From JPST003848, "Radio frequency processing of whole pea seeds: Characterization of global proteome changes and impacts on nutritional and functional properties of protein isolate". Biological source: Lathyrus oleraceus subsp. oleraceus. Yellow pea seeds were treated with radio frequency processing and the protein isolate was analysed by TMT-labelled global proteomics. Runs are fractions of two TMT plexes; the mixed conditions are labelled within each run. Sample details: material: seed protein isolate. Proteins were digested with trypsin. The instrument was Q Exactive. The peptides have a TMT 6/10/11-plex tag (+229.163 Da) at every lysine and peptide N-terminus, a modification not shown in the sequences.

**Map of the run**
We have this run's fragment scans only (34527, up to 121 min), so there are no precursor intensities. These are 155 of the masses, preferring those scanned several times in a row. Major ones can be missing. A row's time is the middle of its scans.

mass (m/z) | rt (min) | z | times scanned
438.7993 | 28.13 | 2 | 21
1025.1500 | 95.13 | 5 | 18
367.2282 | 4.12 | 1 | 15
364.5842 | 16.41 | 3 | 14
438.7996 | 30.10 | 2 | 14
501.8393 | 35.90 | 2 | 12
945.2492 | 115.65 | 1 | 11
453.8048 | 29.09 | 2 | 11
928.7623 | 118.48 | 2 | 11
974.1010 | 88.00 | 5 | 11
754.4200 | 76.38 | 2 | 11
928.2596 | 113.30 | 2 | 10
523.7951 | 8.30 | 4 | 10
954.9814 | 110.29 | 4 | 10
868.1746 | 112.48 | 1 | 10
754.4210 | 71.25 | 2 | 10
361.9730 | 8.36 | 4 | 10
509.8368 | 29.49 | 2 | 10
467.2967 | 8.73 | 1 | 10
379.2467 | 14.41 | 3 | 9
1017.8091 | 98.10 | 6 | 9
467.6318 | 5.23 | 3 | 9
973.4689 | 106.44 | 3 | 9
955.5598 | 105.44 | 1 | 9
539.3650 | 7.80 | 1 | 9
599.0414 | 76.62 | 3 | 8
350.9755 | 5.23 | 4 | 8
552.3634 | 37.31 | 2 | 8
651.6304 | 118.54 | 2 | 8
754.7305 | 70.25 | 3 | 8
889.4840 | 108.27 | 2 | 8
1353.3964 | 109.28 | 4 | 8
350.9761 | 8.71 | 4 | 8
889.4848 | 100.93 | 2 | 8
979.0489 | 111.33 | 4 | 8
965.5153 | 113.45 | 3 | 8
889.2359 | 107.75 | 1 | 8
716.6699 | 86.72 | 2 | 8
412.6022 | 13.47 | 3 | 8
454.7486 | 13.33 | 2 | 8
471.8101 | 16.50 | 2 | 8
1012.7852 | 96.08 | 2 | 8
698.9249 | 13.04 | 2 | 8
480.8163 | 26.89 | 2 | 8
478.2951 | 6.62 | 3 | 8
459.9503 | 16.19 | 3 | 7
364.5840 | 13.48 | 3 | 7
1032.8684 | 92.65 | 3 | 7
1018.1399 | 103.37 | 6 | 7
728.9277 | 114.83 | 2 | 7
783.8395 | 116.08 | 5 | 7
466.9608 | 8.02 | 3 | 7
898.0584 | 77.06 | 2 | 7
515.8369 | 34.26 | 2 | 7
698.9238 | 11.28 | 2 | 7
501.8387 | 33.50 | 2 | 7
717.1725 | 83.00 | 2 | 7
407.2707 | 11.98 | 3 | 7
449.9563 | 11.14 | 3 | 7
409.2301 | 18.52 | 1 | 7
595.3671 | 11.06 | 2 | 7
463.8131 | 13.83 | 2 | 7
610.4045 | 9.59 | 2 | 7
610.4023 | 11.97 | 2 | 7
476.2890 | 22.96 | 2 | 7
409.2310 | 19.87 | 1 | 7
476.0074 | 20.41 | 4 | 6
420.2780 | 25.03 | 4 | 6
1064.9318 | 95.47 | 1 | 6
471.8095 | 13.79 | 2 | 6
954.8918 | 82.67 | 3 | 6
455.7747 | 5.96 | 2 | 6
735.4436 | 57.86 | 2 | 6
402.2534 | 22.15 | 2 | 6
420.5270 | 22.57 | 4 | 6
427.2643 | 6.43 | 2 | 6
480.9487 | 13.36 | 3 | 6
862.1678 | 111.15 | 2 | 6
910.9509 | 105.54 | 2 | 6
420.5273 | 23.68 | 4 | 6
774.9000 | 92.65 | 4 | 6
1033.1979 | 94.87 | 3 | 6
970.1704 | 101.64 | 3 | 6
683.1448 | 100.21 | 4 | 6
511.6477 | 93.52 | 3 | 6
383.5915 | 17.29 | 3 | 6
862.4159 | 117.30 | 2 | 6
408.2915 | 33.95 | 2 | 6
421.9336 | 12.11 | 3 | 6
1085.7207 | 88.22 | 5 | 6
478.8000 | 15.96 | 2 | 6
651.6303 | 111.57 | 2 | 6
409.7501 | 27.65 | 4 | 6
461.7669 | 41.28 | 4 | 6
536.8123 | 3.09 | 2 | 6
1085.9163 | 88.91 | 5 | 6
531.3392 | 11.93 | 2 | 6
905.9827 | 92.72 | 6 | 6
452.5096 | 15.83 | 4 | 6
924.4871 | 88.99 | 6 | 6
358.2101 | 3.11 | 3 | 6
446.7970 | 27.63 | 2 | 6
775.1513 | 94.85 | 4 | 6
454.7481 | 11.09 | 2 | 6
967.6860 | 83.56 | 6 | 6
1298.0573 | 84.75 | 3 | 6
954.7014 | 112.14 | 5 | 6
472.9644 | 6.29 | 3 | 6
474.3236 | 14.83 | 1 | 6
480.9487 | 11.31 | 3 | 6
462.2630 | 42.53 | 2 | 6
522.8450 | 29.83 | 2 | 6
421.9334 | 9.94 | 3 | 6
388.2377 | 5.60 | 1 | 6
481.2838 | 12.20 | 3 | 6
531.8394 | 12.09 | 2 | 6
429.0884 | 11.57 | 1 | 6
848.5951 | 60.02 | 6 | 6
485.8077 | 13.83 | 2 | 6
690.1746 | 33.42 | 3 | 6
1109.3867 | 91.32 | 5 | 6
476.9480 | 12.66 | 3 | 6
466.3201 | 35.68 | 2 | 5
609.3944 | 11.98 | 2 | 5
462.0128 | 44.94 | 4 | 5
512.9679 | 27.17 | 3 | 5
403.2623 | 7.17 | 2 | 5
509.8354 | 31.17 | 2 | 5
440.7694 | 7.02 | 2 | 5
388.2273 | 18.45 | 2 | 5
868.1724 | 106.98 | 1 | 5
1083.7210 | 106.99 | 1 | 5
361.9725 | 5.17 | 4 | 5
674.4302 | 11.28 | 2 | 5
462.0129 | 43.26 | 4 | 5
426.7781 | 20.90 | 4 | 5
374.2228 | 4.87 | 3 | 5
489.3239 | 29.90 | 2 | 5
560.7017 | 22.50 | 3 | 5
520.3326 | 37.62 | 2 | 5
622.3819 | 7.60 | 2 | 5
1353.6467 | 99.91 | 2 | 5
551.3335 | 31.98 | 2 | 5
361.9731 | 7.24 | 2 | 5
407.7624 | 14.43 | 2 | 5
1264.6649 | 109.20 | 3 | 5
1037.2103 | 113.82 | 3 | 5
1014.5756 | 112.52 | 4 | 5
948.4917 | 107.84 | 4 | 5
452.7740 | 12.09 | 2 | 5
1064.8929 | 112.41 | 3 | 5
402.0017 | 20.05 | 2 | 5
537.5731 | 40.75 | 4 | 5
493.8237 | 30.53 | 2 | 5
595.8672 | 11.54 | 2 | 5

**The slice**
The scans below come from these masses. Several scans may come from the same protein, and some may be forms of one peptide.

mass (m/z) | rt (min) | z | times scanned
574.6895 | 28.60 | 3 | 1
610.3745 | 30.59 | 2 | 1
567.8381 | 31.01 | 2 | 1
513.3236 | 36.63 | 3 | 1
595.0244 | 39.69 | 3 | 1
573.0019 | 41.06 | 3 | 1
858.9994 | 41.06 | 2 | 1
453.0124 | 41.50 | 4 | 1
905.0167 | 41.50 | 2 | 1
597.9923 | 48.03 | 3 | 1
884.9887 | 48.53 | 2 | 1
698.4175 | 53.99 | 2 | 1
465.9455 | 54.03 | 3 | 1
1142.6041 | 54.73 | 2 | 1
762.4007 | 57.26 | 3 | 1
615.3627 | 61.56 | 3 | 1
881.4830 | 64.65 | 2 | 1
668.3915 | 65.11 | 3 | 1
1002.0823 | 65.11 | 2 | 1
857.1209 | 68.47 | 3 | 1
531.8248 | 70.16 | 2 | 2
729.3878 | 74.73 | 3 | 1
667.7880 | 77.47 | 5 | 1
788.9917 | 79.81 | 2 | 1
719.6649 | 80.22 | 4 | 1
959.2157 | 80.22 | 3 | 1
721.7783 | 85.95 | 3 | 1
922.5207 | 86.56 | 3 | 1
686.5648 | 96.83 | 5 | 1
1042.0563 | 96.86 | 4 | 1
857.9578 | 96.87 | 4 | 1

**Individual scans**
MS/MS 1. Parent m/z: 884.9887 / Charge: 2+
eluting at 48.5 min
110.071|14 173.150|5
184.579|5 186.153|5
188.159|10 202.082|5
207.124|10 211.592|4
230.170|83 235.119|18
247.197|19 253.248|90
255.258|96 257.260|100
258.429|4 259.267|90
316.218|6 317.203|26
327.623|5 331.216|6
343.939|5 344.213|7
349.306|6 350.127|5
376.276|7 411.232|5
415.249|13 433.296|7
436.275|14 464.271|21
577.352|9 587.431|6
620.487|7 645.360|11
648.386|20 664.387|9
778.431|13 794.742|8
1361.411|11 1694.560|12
Proposed peptide: SFLSNVQDSQGK as its M+1 isotope [confident]
Marked peaks:
m/z 230.17: tag ion
m/z 317.20: b1
m/z 464.27: b2
m/z 648.39: y4
m/z 436.28: a2
m/z 778.43: b5
m/z 664.39: b4
m/z 577.35: b3
m/z 433.30: y2
m/z 376.28: y1

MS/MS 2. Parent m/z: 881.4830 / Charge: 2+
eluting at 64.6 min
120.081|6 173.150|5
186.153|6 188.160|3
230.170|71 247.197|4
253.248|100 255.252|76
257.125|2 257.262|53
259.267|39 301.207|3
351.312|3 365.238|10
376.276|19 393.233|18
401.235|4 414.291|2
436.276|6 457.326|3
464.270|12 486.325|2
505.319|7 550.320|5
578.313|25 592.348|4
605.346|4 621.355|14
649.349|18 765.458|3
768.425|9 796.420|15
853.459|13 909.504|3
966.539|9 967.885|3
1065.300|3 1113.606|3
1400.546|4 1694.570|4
Proposed peptide: YANAFLGFGSEK [confident]
Marked peaks:
m/z 230.17: tag ion
m/z 578.31: b3
m/z 376.28: y1
m/z 393.23: b1
m/z 649.35: b4
m/z 796.42: b5
m/z 621.36: a4
m/z 853.46: y6
m/z 464.27: b2
m/z 365.24: a1
m/z 768.43: a5
m/z 505.32: y2
m/z 436.28: a2
m/z 120.08: F immonium
m/z 550.32: a3
m/z 592.35: y3
m/z 909.50: b6
m/z 257.13: ANA internal

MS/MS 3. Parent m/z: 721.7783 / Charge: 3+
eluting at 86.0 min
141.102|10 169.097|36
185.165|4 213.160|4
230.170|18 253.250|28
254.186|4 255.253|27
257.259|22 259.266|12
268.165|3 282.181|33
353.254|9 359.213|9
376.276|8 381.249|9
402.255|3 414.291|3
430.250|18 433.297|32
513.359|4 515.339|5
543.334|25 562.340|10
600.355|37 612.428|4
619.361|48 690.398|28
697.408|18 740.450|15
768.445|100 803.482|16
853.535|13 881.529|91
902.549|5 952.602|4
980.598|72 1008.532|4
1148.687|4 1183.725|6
Proposed peptide: EAIGPALVPALVLAGEGK [confident]
Marked peaks:
m/z 768.45: b6
m/z 881.53: b7
m/z 980.60: b8
m/z 619.36: y4
m/z 600.36: b4
m/z 169.10: PA internal
m/z 282.18: PAL internal
m/z 433.30: y2
m/z 690.40: y5
m/z 543.33: b3
m/z 230.17: tag ion
m/z 697.41: b5
m/z 430.25: b2
m/z 803.48: y6
m/z 740.45: a6
m/z 853.54: a7
m/z 562.34: y3
m/z 141.10: PA-28 internal
m/z 381.25: PALV internal
m/z 359.21: b1
m/z 376.28: y1
m/z 1183.73: y10
m/z 902.55: y7
m/z 515.34: a3
m/z 1148.69: b10
m/z 185.17: LV-28 internal
m/z 213.16: LV internal
m/z 952.60: a8
m/z 402.26: a2
m/z 268.17: IGP internal

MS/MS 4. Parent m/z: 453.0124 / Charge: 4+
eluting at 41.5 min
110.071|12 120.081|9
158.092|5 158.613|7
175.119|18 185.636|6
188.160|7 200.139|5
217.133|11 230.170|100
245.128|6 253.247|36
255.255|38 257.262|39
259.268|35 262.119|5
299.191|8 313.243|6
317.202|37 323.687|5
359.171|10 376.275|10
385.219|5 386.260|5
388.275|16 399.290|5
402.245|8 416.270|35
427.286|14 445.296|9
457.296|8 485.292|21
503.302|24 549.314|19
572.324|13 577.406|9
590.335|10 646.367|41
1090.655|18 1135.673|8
Proposed peptide: SVSSESKPFNLR [confident]
Marked peaks:
m/z 230.17: tag ion
m/z 646.37: y5
m/z 317.20: b1
m/z 416.27: b2
m/z 503.30: b3
m/z 485.29: b3-18
m/z 549.31: y4
m/z 1090.66: y7
m/z 175.12: y1
m/z 388.28: a2
m/z 427.29: SK-18 internal
m/z 572.32: b4-18
m/z 217.13: PF-28 internal
m/z 590.34: b4
m/z 359.17: PFN internal
m/z 120.08: F immonium
m/z 445.30: SK internal
m/z 402.25: y3
m/z 245.13: PF internal
m/z 262.12: FN internal
m/z 385.22: y3-17
m/z 323.69: y5^2+
m/z 158.09: y1-17

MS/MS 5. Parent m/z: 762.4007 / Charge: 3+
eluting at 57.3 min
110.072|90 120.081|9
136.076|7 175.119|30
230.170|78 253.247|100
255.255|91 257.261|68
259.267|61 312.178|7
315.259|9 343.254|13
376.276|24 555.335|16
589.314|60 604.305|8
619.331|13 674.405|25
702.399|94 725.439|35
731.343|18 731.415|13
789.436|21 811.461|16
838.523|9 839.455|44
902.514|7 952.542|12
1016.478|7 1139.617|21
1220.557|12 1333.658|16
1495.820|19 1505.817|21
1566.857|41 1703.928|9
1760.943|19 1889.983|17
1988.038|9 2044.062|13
Proposed peptide: ASSNLHLLGFGIN[Deamidated]AENNQR [fairly confident]
Marked peaks:
m/z 702.40: b5
m/z 110.07: H immonium
m/z 230.17: tag ion
m/z 589.31: b4
m/z 839.46: b6
m/z 175.12: y1
m/z 674.41: a5
m/z 731.34: y6
m/z 811.46: a6
m/z 1333.66: y12
m/z 1220.56: y11
m/z 952.54: b7
m/z 120.08: F immonium
m/z 1016.48: y9

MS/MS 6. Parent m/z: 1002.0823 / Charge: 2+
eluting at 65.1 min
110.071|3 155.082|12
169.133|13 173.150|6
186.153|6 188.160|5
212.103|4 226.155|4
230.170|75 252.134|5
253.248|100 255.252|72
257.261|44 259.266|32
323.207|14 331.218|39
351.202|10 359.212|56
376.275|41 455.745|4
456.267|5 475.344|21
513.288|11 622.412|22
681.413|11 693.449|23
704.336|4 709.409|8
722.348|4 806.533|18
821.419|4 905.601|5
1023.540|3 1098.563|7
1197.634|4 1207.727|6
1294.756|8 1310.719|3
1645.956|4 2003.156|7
Proposed peptide: EPGPVSGGSTVIAFVK [confident]
Marked peaks:
m/z 230.17: tag ion
m/z 359.21: b1
m/z 376.28: y1
m/z 331.22: a1
m/z 693.45: y4
m/z 622.41: y3
m/z 475.34: y2
m/z 806.53: y5
m/z 681.41: a5
m/z 513.29: b3
m/z 351.20: PGPV internal
m/z 709.41: b5
m/z 1294.76: y11
m/z 2003.16: precursor
m/z 1098.56: b10
m/z 1207.73: y10
m/z 252.13: PGP internal
m/z 905.60: y6
m/z 456.27: b2
m/z 1197.63: b11
m/z 1310.72: b12

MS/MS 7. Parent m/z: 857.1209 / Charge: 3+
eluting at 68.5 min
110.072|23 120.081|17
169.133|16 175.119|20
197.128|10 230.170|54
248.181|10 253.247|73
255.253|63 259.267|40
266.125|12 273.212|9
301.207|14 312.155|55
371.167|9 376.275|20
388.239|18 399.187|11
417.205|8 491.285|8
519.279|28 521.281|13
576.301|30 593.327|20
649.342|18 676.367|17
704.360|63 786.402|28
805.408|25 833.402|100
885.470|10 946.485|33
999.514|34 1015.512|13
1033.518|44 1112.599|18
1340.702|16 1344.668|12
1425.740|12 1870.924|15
Proposed peptide: ASMGQELSPVDLINVHQFAQR [confident]
Marked peaks:
m/z 833.40: b6
m/z 704.36: b5
m/z 312.16: PVD internal
m/z 230.17: tag ion
m/z 1033.52: b8
m/z 999.51: y8
m/z 946.49: b7
m/z 576.30: b4
m/z 786.40: y6
m/z 519.28: b3
m/z 805.41: a6
m/z 110.07: H immonium
m/z 175.12: y1
m/z 649.34: y5
m/z 1112.60: y9
m/z 388.24: b2
m/z 676.37: a5
m/z 120.08: F immonium
m/z 1340.70: y11
m/z 169.13: PV-28 internal
m/z 301.21: b1
m/z 521.28: y4
m/z 1015.51: b8-18
m/z 266.13: HQ internal
m/z 1344.67: b11
m/z 399.19: SPVD internal
m/z 197.13: PV internal
m/z 885.47: y7
m/z 273.21: a1
m/z 491.29: a3

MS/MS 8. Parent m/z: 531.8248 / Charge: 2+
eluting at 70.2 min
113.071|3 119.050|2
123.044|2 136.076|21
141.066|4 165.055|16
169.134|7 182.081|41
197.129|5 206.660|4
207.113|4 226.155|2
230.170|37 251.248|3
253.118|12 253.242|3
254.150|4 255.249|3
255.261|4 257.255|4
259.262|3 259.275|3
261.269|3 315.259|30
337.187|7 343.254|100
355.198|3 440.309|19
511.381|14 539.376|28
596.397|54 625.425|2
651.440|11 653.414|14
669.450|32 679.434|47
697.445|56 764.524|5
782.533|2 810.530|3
Proposed peptide: LPVGTIAY [confident]
Marked peaks:
m/z 343.25: b1
m/z 697.45: b5
m/z 596.40: b4
m/z 679.43: b5-18
m/z 182.08: y1
m/z 230.17: tag ion
m/z 669.45: a5
m/z 315.26: a1
m/z 539.38: b3
m/z 136.08: Y immonium
m/z 440.31: b2
m/z 511.38: a3
m/z 253.12: y2
m/z 169.13: PV-28 internal
m/z 197.13: PV internal
m/z 254.15: PVG internal
m/z 810.53: b6
m/z 355.20: PVGT internal
m/z 782.53: a6

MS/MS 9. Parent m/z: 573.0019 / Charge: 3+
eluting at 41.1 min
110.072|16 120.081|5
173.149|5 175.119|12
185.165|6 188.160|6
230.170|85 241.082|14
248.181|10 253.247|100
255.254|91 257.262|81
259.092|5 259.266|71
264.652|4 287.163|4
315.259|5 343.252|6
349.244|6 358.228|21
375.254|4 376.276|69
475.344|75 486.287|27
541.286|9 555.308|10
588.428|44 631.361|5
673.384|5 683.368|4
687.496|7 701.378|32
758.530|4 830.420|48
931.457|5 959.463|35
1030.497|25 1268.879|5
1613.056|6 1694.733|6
Proposed peptide: QQSQEEAVIVK [confident]
Marked peaks:
m/z 230.17: tag ion
m/z 475.34: y2
m/z 376.28: y1
m/z 830.42: b5
m/z 588.43: y3
m/z 959.46: b6
m/z 701.38: b4
m/z 486.29: b2
m/z 1030.50: b7
m/z 358.23: b1
m/z 241.08: EE-18 internal
m/z 555.31: b3-18
m/z 687.50: y4
m/z 259.09: EE internal
m/z 673.38: a4
m/z 683.37: b4-18
m/z 758.53: y5

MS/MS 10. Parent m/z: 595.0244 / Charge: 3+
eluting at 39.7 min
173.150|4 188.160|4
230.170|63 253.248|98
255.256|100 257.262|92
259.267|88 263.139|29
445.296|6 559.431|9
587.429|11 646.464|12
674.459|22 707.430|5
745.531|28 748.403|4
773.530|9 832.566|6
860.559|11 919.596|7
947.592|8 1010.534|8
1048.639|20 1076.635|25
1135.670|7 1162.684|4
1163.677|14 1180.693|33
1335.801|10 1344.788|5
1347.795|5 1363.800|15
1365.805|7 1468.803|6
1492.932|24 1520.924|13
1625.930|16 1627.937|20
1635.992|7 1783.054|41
Proposed peptide: KSVSSESKPF [confident]
Marked peaks:
m/z 230.17: tag ion
m/z 1783.05: precursor
m/z 263.14: y2
m/z 745.53: a3
m/z 1076.64: b6
m/z 1492.93: a8
m/z 674.46: b2
m/z 1048.64: a6
m/z 1163.68: b7
m/z 1520.92: b8
m/z 646.46: a2
m/z 860.56: b4
m/z 587.43: b1
m/z 773.53: b3
m/z 559.43: a1
m/z 947.59: b5
m/z 1010.53: y7
m/z 919.60: a5
m/z 1135.67: a7
m/z 832.57: a4
m/z 707.43: y4

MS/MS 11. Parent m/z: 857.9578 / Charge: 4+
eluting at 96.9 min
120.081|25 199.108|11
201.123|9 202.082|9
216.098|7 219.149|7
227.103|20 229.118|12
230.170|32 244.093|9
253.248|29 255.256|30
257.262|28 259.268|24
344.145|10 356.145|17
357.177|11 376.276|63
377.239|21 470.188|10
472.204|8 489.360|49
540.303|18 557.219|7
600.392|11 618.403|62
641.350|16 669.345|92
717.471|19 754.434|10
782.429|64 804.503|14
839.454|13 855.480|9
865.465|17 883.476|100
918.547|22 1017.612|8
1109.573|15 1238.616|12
Proposed peptide: FYEITPEENSQLQDLDIFVNSVEIK [confident]
Marked peaks:
m/z 883.48: b5
m/z 669.35: b3
m/z 782.43: b4
m/z 376.28: y1
m/z 618.40: y3
m/z 489.36: y2
m/z 230.17: tag ion
m/z 120.08: F immonium
m/z 918.55: y6
m/z 377.24: b1
m/z 227.10: PE internal
m/z 717.47: y4
m/z 540.30: b2
m/z 356.15: PEE internal
m/z 865.47: b5-18
m/z 641.35: a3
m/z 1109.57: b7
m/z 804.50: y5
m/z 1238.62: b8
m/z 229.12: DL internal
m/z 199.11: TP internal
m/z 600.39: y3-18
m/z 357.18: LQD internal
m/z 754.43: a4
m/z 344.15: DLD internal
m/z 470.19: PEEN internal
m/z 201.12: DL-28 internal
m/z 855.48: a5
m/z 202.08: NS internal
m/z 244.09: EN internal
m/z 1017.61: y7
m/z 472.20: QDLD internal
m/z 216.10: SQ internal
m/z 557.22: PEENS internal

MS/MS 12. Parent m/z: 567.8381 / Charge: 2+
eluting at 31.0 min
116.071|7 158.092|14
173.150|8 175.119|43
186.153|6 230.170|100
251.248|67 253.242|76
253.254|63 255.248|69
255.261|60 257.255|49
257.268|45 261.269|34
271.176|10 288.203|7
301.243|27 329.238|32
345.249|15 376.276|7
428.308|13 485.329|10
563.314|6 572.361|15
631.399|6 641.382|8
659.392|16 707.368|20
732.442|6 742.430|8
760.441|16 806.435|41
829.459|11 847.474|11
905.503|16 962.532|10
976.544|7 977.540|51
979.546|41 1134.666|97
Proposed peptide: VVGSSTSIR [confident]
Marked peaks:
m/z 230.17: tag ion
m/z 1134.67: precursor
m/z 175.12: y1
m/z 806.44: y8
m/z 329.24: b1
m/z 301.24: a1
m/z 707.37: y7
m/z 760.44: b6
m/z 659.39: b5
m/z 572.36: b4
m/z 158.09: y1-17
m/z 428.31: b2
m/z 829.46: b7-18
m/z 847.47: b7
m/z 271.18: y2-17
m/z 485.33: b3
m/z 641.38: b5-18
m/z 742.43: b6-18
m/z 288.20: y2
m/z 631.40: a5
m/z 563.31: y5
m/z 732.44: a6

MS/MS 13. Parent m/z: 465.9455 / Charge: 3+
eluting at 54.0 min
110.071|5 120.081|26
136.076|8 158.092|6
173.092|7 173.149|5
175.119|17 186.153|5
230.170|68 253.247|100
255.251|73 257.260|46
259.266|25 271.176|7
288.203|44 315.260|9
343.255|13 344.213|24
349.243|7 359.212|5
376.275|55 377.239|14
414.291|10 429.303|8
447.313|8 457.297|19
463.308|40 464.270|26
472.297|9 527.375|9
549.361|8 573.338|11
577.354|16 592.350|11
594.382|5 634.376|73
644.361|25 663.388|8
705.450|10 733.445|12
Proposed peptide: FSLGVAESK [confident]
Marked peaks:
m/z 634.38: b4
m/z 230.17: tag ion
m/z 376.28: y1
m/z 463.31: y2
m/z 464.27: b2
m/z 120.08: F immonium
m/z 577.35: b3
m/z 377.24: b1
m/z 733.45: b5
m/z 592.35: y3
m/z 705.45: a5
m/z 549.36: a3
m/z 663.39: y4
m/z 349.24: a1

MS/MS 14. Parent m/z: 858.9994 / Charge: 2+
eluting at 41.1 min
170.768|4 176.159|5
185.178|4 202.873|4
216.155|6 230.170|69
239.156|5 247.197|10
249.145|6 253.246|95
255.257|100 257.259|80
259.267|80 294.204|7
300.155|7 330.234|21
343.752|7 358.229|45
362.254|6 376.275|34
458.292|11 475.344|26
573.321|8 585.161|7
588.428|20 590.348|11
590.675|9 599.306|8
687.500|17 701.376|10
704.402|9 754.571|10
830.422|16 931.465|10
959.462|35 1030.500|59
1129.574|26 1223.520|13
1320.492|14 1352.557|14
Same neutral mass as scan 9, at another charge and at about the same time. The peaks in common include scan 9's b4, b5, b6, b7, y1, y2, y3 and y4.
Proposed peptide: QQSQEEAVIVK [confident]
Marked peaks:
m/z 230.17: tag ion
m/z 1030.50: b7
m/z 358.23: b1
m/z 959.46: b6
m/z 376.28: y1
m/z 1129.57: b8
m/z 475.34: y2
m/z 330.23: a1
m/z 588.43: y3
m/z 687.50: y4
m/z 830.42: b5
m/z 458.29: a2
m/z 701.38: b4
m/z 931.47: a6
m/z 573.32: b3
m/z 300.16: EAV internal

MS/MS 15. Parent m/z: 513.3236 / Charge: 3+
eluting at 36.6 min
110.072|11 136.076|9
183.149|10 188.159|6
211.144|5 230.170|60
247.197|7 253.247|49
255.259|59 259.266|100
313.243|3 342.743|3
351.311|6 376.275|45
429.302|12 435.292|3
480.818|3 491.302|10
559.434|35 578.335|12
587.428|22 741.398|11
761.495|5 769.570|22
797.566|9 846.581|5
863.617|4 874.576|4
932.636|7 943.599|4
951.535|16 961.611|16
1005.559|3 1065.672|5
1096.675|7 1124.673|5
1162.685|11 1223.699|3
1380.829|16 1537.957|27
Proposed peptide: KPIYSN[Deamidated]K [confident]
Marked peaks:
m/z 230.17: tag ion
m/z 376.28: y1
m/z 559.43: a1
m/z 1537.96: precursor
m/z 769.57: a3
m/z 587.43: b1
m/z 951.54: y6
m/z 578.34: y3
m/z 1162.69: b6
m/z 741.40: y4
m/z 491.30: y2
m/z 797.57: b3
m/z 136.08: Y immonium
m/z 943.60: b4-17
m/z 480.82: b4^2+
m/z 342.74: b2^2+

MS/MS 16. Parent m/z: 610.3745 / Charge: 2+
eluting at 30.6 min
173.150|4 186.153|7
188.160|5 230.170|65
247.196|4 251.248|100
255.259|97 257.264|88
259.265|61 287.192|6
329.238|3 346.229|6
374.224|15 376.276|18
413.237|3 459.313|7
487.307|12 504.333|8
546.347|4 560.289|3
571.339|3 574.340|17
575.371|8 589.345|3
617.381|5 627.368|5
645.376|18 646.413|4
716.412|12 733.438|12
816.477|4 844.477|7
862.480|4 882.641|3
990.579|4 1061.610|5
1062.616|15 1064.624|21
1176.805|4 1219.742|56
Proposed peptide: GSLSAAQK [confident]
Marked peaks:
m/z 230.17: tag ion
m/z 1219.74: precursor
m/z 645.38: b5
m/z 376.28: y1
m/z 574.34: b4
m/z 374.22: b2
m/z 733.44: y5
m/z 487.31: b3
m/z 716.41: b6
m/z 504.33: y2
m/z 575.37: y3
m/z 844.48: b7
m/z 459.31: a3
m/z 346.23: a2
m/z 287.19: b1
m/z 627.37: b5-18
m/z 617.38: a5
m/z 646.41: y4
m/z 816.48: a7
m/z 546.35: a4

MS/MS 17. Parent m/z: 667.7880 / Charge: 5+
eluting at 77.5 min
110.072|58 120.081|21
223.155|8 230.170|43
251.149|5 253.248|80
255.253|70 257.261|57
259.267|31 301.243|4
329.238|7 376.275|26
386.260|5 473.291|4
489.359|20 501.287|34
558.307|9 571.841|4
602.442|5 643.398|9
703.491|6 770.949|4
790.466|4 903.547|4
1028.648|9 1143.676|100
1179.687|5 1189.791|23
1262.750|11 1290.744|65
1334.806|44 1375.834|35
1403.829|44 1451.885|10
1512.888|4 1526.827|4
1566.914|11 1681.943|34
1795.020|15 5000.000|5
Proposed peptide: VGN[Deamidated]GLKDFIHIDDFDKETILK [confident]
Marked peaks:
m/z 1143.68: b7
m/z 1290.74: b8
m/z 110.07: H immonium
m/z 1403.83: b9
m/z 230.17: tag ion
m/z 1375.83: a9
m/z 501.29: b3
m/z 1681.94: y10
m/z 376.28: y1
m/z 1189.79: y6
m/z 120.08: F immonium
m/z 489.36: y2
m/z 1795.02: y11
m/z 1566.91: y9
m/z 1262.75: a8
m/z 1451.89: y8
m/z 643.40: N[Deamidated]GLK internal
m/z 1028.65: b6
m/z 558.31: b4
m/z 223.16: IH-28 internal
m/z 329.24: b1
m/z 703.49: y4
m/z 386.26: b2
m/z 602.44: y3
m/z 251.15: IH internal
m/z 301.24: a1
m/z 770.95: b10^2+
m/z 473.29: a3

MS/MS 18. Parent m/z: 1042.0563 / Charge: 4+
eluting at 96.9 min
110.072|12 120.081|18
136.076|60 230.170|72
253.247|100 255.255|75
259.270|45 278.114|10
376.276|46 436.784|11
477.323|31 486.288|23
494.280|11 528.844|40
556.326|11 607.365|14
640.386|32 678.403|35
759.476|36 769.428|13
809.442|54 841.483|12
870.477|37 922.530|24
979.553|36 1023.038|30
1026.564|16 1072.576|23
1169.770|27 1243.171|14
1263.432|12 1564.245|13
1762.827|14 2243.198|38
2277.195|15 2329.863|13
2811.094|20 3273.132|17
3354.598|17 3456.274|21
Proposed peptide: YTLAMLGYAEEDKTVVLELTYNYGVTEYTK [confident]
Marked peaks:
m/z 230.17: tag ion
m/z 136.08: Y immonium
m/z 809.44: b5
m/z 376.28: y1
m/z 2243.20: b16
m/z 870.48: y5
m/z 979.55: b7
m/z 678.40: b4
m/z 640.39: y3
m/z 477.32: y2
m/z 1023.04: b14^2+
m/z 922.53: b6
m/z 1072.58: b15^2+
m/z 1026.56: y7
m/z 1243.17: b18^2+
m/z 607.37: b3
m/z 769.43: y4
m/z 494.28: b2
m/z 278.11: YN internal

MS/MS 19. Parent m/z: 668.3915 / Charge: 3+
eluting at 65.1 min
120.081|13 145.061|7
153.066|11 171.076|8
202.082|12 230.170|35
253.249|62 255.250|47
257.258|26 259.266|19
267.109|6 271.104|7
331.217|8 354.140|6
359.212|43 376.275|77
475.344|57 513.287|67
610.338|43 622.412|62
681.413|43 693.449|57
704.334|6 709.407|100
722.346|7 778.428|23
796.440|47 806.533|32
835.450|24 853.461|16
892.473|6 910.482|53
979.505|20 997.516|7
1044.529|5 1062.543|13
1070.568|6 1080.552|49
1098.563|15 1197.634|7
Same neutral mass as scan 6, in a different charge state and at about the same time. The peaks in common include that scan's b5, b10, b11, y1, y2, y3, y4 and y5.
Proposed peptide: EPGPVSGGSTVIAFVK [confident]
Marked peaks:
m/z 709.41: b5
m/z 376.28: y1
m/z 513.29: b3
m/z 622.41: y3
m/z 693.45: y4
m/z 475.34: y2
m/z 910.48: b8
m/z 1080.55: b10-18
m/z 796.44: b6
m/z 359.21: b1
m/z 681.41: a5
m/z 610.34: b4
m/z 230.17: tag ion
m/z 806.53: y5
m/z 835.45: b7-18
m/z 778.43: b6-18
m/z 979.51: b9-18
m/z 853.46: b7
m/z 1098.56: b10
m/z 120.08: F immonium
m/z 202.08: SGG internal
m/z 331.22: a1
m/z 1197.63: b11
m/z 997.52: b9
m/z 145.06: SG internal
m/z 892.47: b8-18
m/z 1070.57: a10

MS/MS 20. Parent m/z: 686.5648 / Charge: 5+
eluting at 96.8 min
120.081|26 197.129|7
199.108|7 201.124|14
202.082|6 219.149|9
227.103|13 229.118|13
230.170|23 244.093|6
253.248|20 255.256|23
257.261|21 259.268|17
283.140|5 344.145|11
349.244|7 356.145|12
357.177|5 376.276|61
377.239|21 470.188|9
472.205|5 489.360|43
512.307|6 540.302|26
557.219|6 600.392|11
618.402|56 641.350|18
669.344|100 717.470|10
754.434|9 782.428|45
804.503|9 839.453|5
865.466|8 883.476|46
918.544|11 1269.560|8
Same neutral mass as scan 11, in a different charge state and at about the same time. Recurring here: that scan's b4, b5, y1, y2, y3, y4, y5 and y6.
Proposed peptide: FYEITPEENSQLQDLDIFVNSVEIK [fairly confident]
Marked peaks:
m/z 669.34: b3
m/z 376.28: y1
m/z 618.40: y3
m/z 883.48: b5
m/z 782.43: b4
m/z 489.36: y2
m/z 120.08: F immonium
m/z 540.30: b2
m/z 230.17: tag ion
m/z 377.24: b1
m/z 641.35: a3
m/z 201.12: DL-28 internal
m/z 229.12: DL internal
m/z 227.10: PE internal
m/z 356.15: PEE internal
m/z 344.15: DLD internal
m/z 918.54: y6
m/z 600.39: y3-18
m/z 717.47: y4
m/z 804.50: y5
m/z 470.19: PEEN internal
m/z 754.43: a4
m/z 865.47: b5-18
m/z 199.11: TP internal
m/z 349.24: a1
m/z 202.08: NS internal
m/z 244.09: EN internal
m/z 557.22: PEENS internal
m/z 512.31: a2
m/z 472.21: QDLD internal
m/z 357.18: LQD internal

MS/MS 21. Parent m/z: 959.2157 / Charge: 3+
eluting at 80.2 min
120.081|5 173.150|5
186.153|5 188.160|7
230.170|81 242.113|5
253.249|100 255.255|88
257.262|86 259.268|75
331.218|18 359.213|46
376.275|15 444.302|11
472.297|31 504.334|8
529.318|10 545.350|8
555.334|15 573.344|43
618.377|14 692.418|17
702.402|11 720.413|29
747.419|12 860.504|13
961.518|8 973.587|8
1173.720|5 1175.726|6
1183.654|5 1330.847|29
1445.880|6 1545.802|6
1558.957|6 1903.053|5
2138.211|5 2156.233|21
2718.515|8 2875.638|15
Proposed peptide: ELTFPGSVQEIDKLLENQK [confident]
Marked peaks:
m/z 230.17: tag ion
m/z 359.21: b1
m/z 573.34: b3
m/z 472.30: b2
m/z 1330.85: y7
m/z 720.41: b4
m/z 2156.23: y15
m/z 331.22: a1
m/z 692.42: a4
m/z 2875.64: precursor
m/z 555.33: b3-18
m/z 376.28: y1
m/z 618.38: y3
m/z 860.50: y5
m/z 747.42: y4
m/z 444.30: a2
m/z 702.40: b4-18
m/z 545.35: a3
m/z 973.59: y6
m/z 504.33: y2
m/z 961.52: b7
m/z 1445.88: y8
m/z 1545.80: b12
m/z 1558.96: y9
m/z 2138.21: y15-18
m/z 242.11: PGS internal
m/z 120.08: F immonium
m/z 1903.05: b13

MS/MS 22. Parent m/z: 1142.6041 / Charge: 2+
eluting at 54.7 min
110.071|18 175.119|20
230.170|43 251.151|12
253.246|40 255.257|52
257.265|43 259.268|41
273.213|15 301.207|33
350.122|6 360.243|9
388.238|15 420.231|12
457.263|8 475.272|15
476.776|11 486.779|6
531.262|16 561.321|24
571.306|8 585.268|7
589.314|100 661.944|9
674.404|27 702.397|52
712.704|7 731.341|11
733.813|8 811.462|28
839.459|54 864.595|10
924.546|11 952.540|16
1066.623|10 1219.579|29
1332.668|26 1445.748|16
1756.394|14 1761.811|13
Relative to scan 5, this peptide measures about 0.99 Da lighter. Recurring here: that scan's b4, b5, b6, b7, y1 and y6. Moved by the same mass: that scan's y11 to 1219.58, y12 to 1332.67.
Proposed peptide: ASSNLHLLGFGINAENNQR [confident]
Marked peaks:
m/z 589.31: b4
m/z 839.46: b6
m/z 702.40: b5
m/z 230.17: tag ion
m/z 301.21: b1
m/z 1219.58: y11
m/z 811.46: a6
m/z 674.40: a5
m/z 1332.67: y12
m/z 561.32: a4
m/z 175.12: y1
m/z 110.07: H immonium
m/z 952.54: b7
m/z 1445.75: y13
m/z 531.26: y4
m/z 388.24: b2
m/z 475.27: b3
m/z 273.21: a1
m/z 251.15: LH internal
m/z 924.55: a7
m/z 731.34: y6
m/z 360.24: a2
m/z 571.31: b4-18
m/z 457.26: b3-18

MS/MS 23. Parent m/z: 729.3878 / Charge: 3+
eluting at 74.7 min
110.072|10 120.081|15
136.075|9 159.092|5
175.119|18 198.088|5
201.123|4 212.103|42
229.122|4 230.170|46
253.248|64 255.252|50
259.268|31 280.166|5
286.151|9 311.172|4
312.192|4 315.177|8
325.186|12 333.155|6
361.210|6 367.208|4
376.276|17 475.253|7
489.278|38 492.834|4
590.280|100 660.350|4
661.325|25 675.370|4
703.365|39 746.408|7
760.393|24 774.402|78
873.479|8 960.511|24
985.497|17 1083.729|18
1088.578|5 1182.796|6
Proposed peptide: MNDIAPNLQSLVGDSVGAR [confident]
Marked peaks:
m/z 590.28: b3
m/z 774.40: b5
m/z 230.17: tag ion
m/z 212.10: PN internal
m/z 703.37: b4
m/z 489.28: y5
m/z 661.33: y7
m/z 760.39: y8
m/z 960.51: y10
m/z 175.12: y1
m/z 985.50: b7
m/z 325.19: PNL internal
m/z 286.15: y3-17
m/z 873.48: y9
m/z 475.25: b2
m/z 746.41: a5
m/z 361.21: b1
m/z 1088.58: y11
m/z 675.37: a4
m/z 201.12: SL internal

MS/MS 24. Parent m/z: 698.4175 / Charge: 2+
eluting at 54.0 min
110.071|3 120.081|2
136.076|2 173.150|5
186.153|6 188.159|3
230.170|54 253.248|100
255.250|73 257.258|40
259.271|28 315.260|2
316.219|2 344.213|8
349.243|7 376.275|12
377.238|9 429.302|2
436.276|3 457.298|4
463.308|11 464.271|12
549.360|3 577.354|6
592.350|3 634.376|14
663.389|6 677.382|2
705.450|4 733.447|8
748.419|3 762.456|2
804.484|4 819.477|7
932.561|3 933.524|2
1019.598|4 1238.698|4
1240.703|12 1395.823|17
The same neutral mass as scan 13, in a different charge state and at about the same time. Recurring here: that scan's b2, b3, b4, b5, y1, y2, y3 and y4.
Proposed peptide: FSLGVAESK [confident]
Marked peaks:
m/z 230.17: tag ion
m/z 1395.82: precursor
m/z 634.38: b4
m/z 464.27: b2
m/z 376.28: y1
m/z 463.31: y2
m/z 377.24: b1
m/z 733.45: b5
m/z 819.48: y6
m/z 349.24: a1
m/z 577.35: b3
m/z 663.39: y4
m/z 705.45: a5
m/z 804.48: b6
m/z 1019.60: y8
m/z 592.35: y3
m/z 932.56: y7
m/z 436.28: a2
m/z 549.36: a3
m/z 120.08: F immonium
m/z 762.46: y5
m/z 933.52: b7

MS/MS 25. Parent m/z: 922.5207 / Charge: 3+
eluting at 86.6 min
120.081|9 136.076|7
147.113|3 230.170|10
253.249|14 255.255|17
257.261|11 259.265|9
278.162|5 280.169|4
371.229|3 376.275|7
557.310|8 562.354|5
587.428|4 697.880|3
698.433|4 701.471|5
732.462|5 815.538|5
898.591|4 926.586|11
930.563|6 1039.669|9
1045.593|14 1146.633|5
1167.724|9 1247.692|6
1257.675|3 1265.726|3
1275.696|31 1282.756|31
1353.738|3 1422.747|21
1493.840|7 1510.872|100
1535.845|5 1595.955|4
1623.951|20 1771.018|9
Proposed peptide: unknown

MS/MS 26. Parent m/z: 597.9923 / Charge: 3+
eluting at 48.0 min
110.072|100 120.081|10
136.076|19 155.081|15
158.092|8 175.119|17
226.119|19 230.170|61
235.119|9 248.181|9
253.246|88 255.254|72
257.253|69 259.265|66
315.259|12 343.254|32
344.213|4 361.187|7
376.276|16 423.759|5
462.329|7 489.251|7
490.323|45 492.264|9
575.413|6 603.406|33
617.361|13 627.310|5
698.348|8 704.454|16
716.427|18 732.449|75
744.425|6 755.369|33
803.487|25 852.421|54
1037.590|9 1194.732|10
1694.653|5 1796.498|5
Proposed peptide: LFLEAHPGAYTTSR [confident]
Marked peaks:
m/z 110.07: H immonium
m/z 732.45: b4
m/z 230.17: tag ion
m/z 852.42: y8
m/z 490.32: b2
m/z 755.37: y7
m/z 603.41: b3
m/z 343.25: b1
m/z 803.49: b5
m/z 136.08: Y immonium
m/z 226.12: PGA internal
m/z 175.12: y1
m/z 704.45: a4
m/z 155.08: PG internal
m/z 315.26: a1
m/z 120.08: F immonium
m/z 1037.59: b7
m/z 235.12: HP internal
m/z 698.35: y6
m/z 158.09: y1-17
m/z 462.33: a2
m/z 575.41: a3
m/z 627.31: y5

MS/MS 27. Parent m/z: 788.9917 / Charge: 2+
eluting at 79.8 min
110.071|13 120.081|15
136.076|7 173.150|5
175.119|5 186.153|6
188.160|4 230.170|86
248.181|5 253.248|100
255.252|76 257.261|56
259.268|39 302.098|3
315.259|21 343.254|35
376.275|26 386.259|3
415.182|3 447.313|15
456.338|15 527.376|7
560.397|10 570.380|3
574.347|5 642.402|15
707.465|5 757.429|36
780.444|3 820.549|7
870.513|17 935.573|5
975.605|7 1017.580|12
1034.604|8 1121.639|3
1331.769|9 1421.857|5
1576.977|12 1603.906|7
Proposed peptide: LLADDLFLAK [confident]
Marked peaks:
m/z 230.17: tag ion
m/z 757.43: b5
m/z 343.25: b1
m/z 376.28: y1
m/z 315.26: a1
m/z 870.51: b6
m/z 120.08: F immonium
m/z 456.34: b2
m/z 642.40: b4
m/z 447.31: y2
m/z 1017.58: b7
m/z 1576.98: precursor
m/z 560.40: y3
m/z 527.38: b3
m/z 820.55: y5
m/z 707.47: y4
m/z 935.57: y6
m/z 415.18: LADD internal
m/z 302.10: ADD internal
m/z 1121.64: y8

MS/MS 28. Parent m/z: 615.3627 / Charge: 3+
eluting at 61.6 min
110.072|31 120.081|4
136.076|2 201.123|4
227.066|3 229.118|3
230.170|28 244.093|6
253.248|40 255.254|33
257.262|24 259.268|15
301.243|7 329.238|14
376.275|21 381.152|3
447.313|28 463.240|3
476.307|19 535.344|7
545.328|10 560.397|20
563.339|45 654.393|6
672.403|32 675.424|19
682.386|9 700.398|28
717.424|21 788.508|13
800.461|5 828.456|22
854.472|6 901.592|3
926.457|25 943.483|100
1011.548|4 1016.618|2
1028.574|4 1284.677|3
Proposed peptide: VFSHQDILDLAK [confident]
Marked peaks:
m/z 943.48: b6
m/z 563.34: b3
m/z 672.40: a4
m/z 110.07: H immonium
m/z 700.40: b4
m/z 230.17: tag ion
m/z 447.31: y2
m/z 926.46: b6-17
m/z 828.46: b5
m/z 376.28: y1
m/z 560.40: y3
m/z 476.31: b2
m/z 675.42: y4
m/z 329.24: b1
m/z 788.51: y5
m/z 545.33: b3-18
m/z 682.39: b4-18
m/z 301.24: a1
m/z 535.34: a3
m/z 244.09: QD internal
m/z 800.46: a5
m/z 120.08: F immonium
m/z 201.12: DI-28 internal
m/z 381.15: HQD internal
m/z 463.24: b6-18^2+
m/z 901.59: y6
m/z 229.12: DI internal
m/z 1284.68: b9
m/z 1016.62: y7

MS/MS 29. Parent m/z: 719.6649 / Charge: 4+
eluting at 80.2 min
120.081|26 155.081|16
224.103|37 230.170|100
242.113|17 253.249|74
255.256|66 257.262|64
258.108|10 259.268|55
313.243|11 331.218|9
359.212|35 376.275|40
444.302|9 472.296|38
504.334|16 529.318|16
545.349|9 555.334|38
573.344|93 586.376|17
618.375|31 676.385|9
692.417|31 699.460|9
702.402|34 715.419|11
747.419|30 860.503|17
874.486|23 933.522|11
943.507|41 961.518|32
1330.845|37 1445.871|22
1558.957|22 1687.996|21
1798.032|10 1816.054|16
Same neutral mass as scan 21, in a different charge state and at about the same time. Recurring here: scan 21's y1, y2, y3, y4, y5, y7, y8 and y9.
Proposed peptide: ELTFPGSVQEIDKLLENQK [confident]
Marked peaks:
m/z 230.17: tag ion
m/z 573.34: b3
m/z 943.51: b7-18
m/z 376.28: y1
m/z 472.30: b2
m/z 555.33: b3-18
m/z 1330.85: y7
m/z 224.10: PGS-18 internal
m/z 359.21: b1
m/z 702.40: b4-18
m/z 961.52: b7
m/z 618.38: y3
m/z 747.42: y4
m/z 120.08: F immonium
m/z 874.49: b6
m/z 1445.87: y8
m/z 1558.96: y9
m/z 1688.00: y10
m/z 860.50: y5
m/z 242.11: PGS internal
m/z 586.38: IDK internal
m/z 1816.05: y11
m/z 155.08: PG internal
m/z 504.33: y2
m/z 715.42: EIDK internal
m/z 933.52: a7
m/z 258.11: QE internal
m/z 1798.03: y11-18
m/z 699.46: IDKL internal
m/z 545.35: a3
m/z 331.22: a1
m/z 444.30: a2

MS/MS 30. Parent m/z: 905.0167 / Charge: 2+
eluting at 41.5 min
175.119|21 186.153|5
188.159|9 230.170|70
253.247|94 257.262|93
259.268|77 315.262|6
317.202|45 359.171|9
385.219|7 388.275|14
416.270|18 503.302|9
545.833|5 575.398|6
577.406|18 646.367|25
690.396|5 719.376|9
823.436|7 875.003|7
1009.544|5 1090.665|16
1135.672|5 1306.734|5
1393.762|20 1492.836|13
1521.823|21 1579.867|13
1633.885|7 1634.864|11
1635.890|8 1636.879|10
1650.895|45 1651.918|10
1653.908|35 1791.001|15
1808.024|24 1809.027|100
The same neutral mass as scan 4, in a different charge state and at about the same time. Recurring here: scan 4's b1, b2, b3, y1, y5 and y7.
Proposed peptide: SVSSESKPFNLR [confident]
Marked peaks:
m/z 1809.03: precursor
m/z 230.17: tag ion
m/z 317.20: b1
m/z 646.37: y5
m/z 175.12: y1
m/z 1521.82: b10
m/z 1393.76: y10
m/z 416.27: b2
m/z 1090.67: y7
m/z 388.28: a2
m/z 1492.84: y11
m/z 719.38: b5
m/z 503.30: b3
m/z 359.17: PFN internal
m/z 385.22: y3-17
m/z 545.83: y7^2+
m/z 1306.73: y9

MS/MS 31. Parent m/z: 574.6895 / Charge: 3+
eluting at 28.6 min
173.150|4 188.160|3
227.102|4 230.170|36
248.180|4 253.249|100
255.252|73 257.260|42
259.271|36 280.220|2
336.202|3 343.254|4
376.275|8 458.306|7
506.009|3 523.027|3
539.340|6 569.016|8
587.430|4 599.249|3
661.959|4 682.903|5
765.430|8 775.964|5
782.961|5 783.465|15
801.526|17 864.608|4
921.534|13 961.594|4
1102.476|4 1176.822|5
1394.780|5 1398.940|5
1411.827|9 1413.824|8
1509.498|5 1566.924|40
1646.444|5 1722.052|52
Proposed peptide: KVDRPEYK [fairly confident]
Marked peaks:
m/z 1722.05: precursor
m/z 230.17: tag ion
m/z 801.53: b3
m/z 921.53: y5
m/z 376.28: y1
m/z 765.43: y4
m/z 569.02: precursor-17^3+
m/z 539.34: y2
m/z 587.43: b1

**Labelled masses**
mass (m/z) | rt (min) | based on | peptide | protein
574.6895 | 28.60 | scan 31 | KVDRPEYK | Lactoylglutathione lyase (A0A9D5BP87)
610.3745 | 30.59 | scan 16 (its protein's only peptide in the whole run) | GSLSAAQK | Sterol carrier protein 2 (A0A9D4W116) (rests on one peptide)
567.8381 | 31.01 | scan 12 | VVGSSTSIR | UDP-arabinopyranose mutase (A0A9D5B3S8)
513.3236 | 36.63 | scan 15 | KPIYSN[Deamidated]K | Cupin type-1 domain-containing protein (A0A9D4X1R0)
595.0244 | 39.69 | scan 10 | KSVSSESKPF | Cupin type-1 domain-containing protein (A0A9D4X1R0)
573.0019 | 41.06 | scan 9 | QQSQEEAVIVK | Cupin type-1 domain-containing protein (A0A9D4X1R0)
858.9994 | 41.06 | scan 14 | QQSQEEAVIVK | Cupin type-1 domain-containing protein (A0A9D4X1R0)
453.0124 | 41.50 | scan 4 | SVSSESKPFNLR | Cupin type-1 domain-containing protein (A0A9D4X1R0)
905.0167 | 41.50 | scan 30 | SVSSESKPFNLR | Cupin type-1 domain-containing protein (A0A9D4X1R0)
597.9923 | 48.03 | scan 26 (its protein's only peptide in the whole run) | LFLEAHPGAYTTSR | Class IV aminotransferase (A0A9D4WF87) (rests on one peptide)
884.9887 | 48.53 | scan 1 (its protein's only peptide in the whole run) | SFLSNVQDSQGK as its M+1 isotope | Peptide-N4-(N-acetyl-beta-glucosaminyl)asparagine amidase A (A0A9D4W040) (rests on one peptide)
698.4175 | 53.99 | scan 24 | FSLGVAESK | Nucleolar protein 56 (A0A9D5AQ24)
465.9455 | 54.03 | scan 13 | FSLGVAESK | Nucleolar protein 56 (A0A9D5AQ24)
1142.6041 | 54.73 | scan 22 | ASSNLHLLGFGINAENNQR | Cupin type-1 domain-containing protein (A0A9D4X1R0)
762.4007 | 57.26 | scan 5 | ASSNLHLLGFGIN[Deamidated]AENNQR | Cupin type-1 domain-containing protein (A0A9D4X1R0)
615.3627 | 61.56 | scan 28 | VFSHQDILDLAK | ARGF
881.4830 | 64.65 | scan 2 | YANAFLGFGSEK | Lactoylglutathione lyase (A0A9D5BP87)
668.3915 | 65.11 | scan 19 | EPGPVSGGSTVIAFVK | Lactoylglutathione lyase (A0A9D5BP87)
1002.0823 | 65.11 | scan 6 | EPGPVSGGSTVIAFVK | Lactoylglutathione lyase (A0A9D5BP87)
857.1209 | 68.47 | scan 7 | ASMGQELSPVDLINVHQFAQR | Nucleolar protein 56 (A0A9D5AQ24)
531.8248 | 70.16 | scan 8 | LPVGTIAY | Cupin type-1 domain-containing protein (A0A9D4X1R0)
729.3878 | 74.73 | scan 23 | MNDIAPNLQSLVGDSVGAR | Nucleolar protein 56 (A0A9D5AQ24)
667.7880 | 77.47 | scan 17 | VGN[Deamidated]GLKDFIHIDDFDKETILK | ARGF
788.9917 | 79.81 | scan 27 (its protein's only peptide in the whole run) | LLADDLFLAK | Protein RETICULATA-RELATED 4 (A0A9D5A168) (rests on one peptide)
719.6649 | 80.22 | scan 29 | ELTFPGSVQEIDKLLENQK | Cupin type-1 domain-containing protein (A0A9D4X1R0)
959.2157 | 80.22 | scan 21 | ELTFPGSVQEIDKLLENQK | Cupin type-1 domain-containing protein (A0A9D4X1R0)
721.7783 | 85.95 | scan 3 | EAIGPALVPALVLAGEGK | UDP-arabinopyranose mutase (A0A9D5B3S8)
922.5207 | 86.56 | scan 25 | no label | -
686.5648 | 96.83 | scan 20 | FYEITPEENSQLQDLDIFVNSVEIK | Cupin type-1 domain-containing protein (A0A9D4X1R0)
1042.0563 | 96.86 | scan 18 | YTLAMLGYAEEDKTVVLELTYNYGVTEYTK | Lactoylglutathione lyase (A0A9D5BP87)
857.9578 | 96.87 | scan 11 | FYEITPEENSQLQDLDIFVNSVEIK | Cupin type-1 domain-containing protein (A0A9D4X1R0)

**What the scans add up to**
- Scans 2, 6, 18, 19 and 31: 4 peptides of Lactoylglutathione lyase (KIW84_014886, A0A9D5BP87). These scans cover residues 58-69, 118-133 and 180-217 of its 288 residues.
- Scans 3 and 12: 2 peptides of UDP-arabinopyranose mutase (KIW84_033450, A0A9D5B3S8). These scans cover residues 69-77 and 214-231 of its 347 residues.
- Scans 4, 5, 8, 9, 10, 11, 14, 15, 20, 21, 22, 29 and 30: 8 peptides of Cupin type-1 domain-containing protein (KIW84_056028, A0A9D4X1R0). These scans cover residues 127-134, 216-226, 245-257, 260-266, 270-294, 377-395 and 415-433 of its 463 residues.
- Scans 7, 13, 23 and 24: 3 peptides of Nucleolar protein 56 (KIW84_042020, A0A9D5AQ24). These scans cover residues 94-102, 253-273 and 292-310 of its 527 residues.
- Scans 17 and 28: 2 peptides of Ornithine carbamoyltransferase, chloroplastic (ARGF, Q43814). These scans cover residues 68-88 and 175-186 of its 375 residues.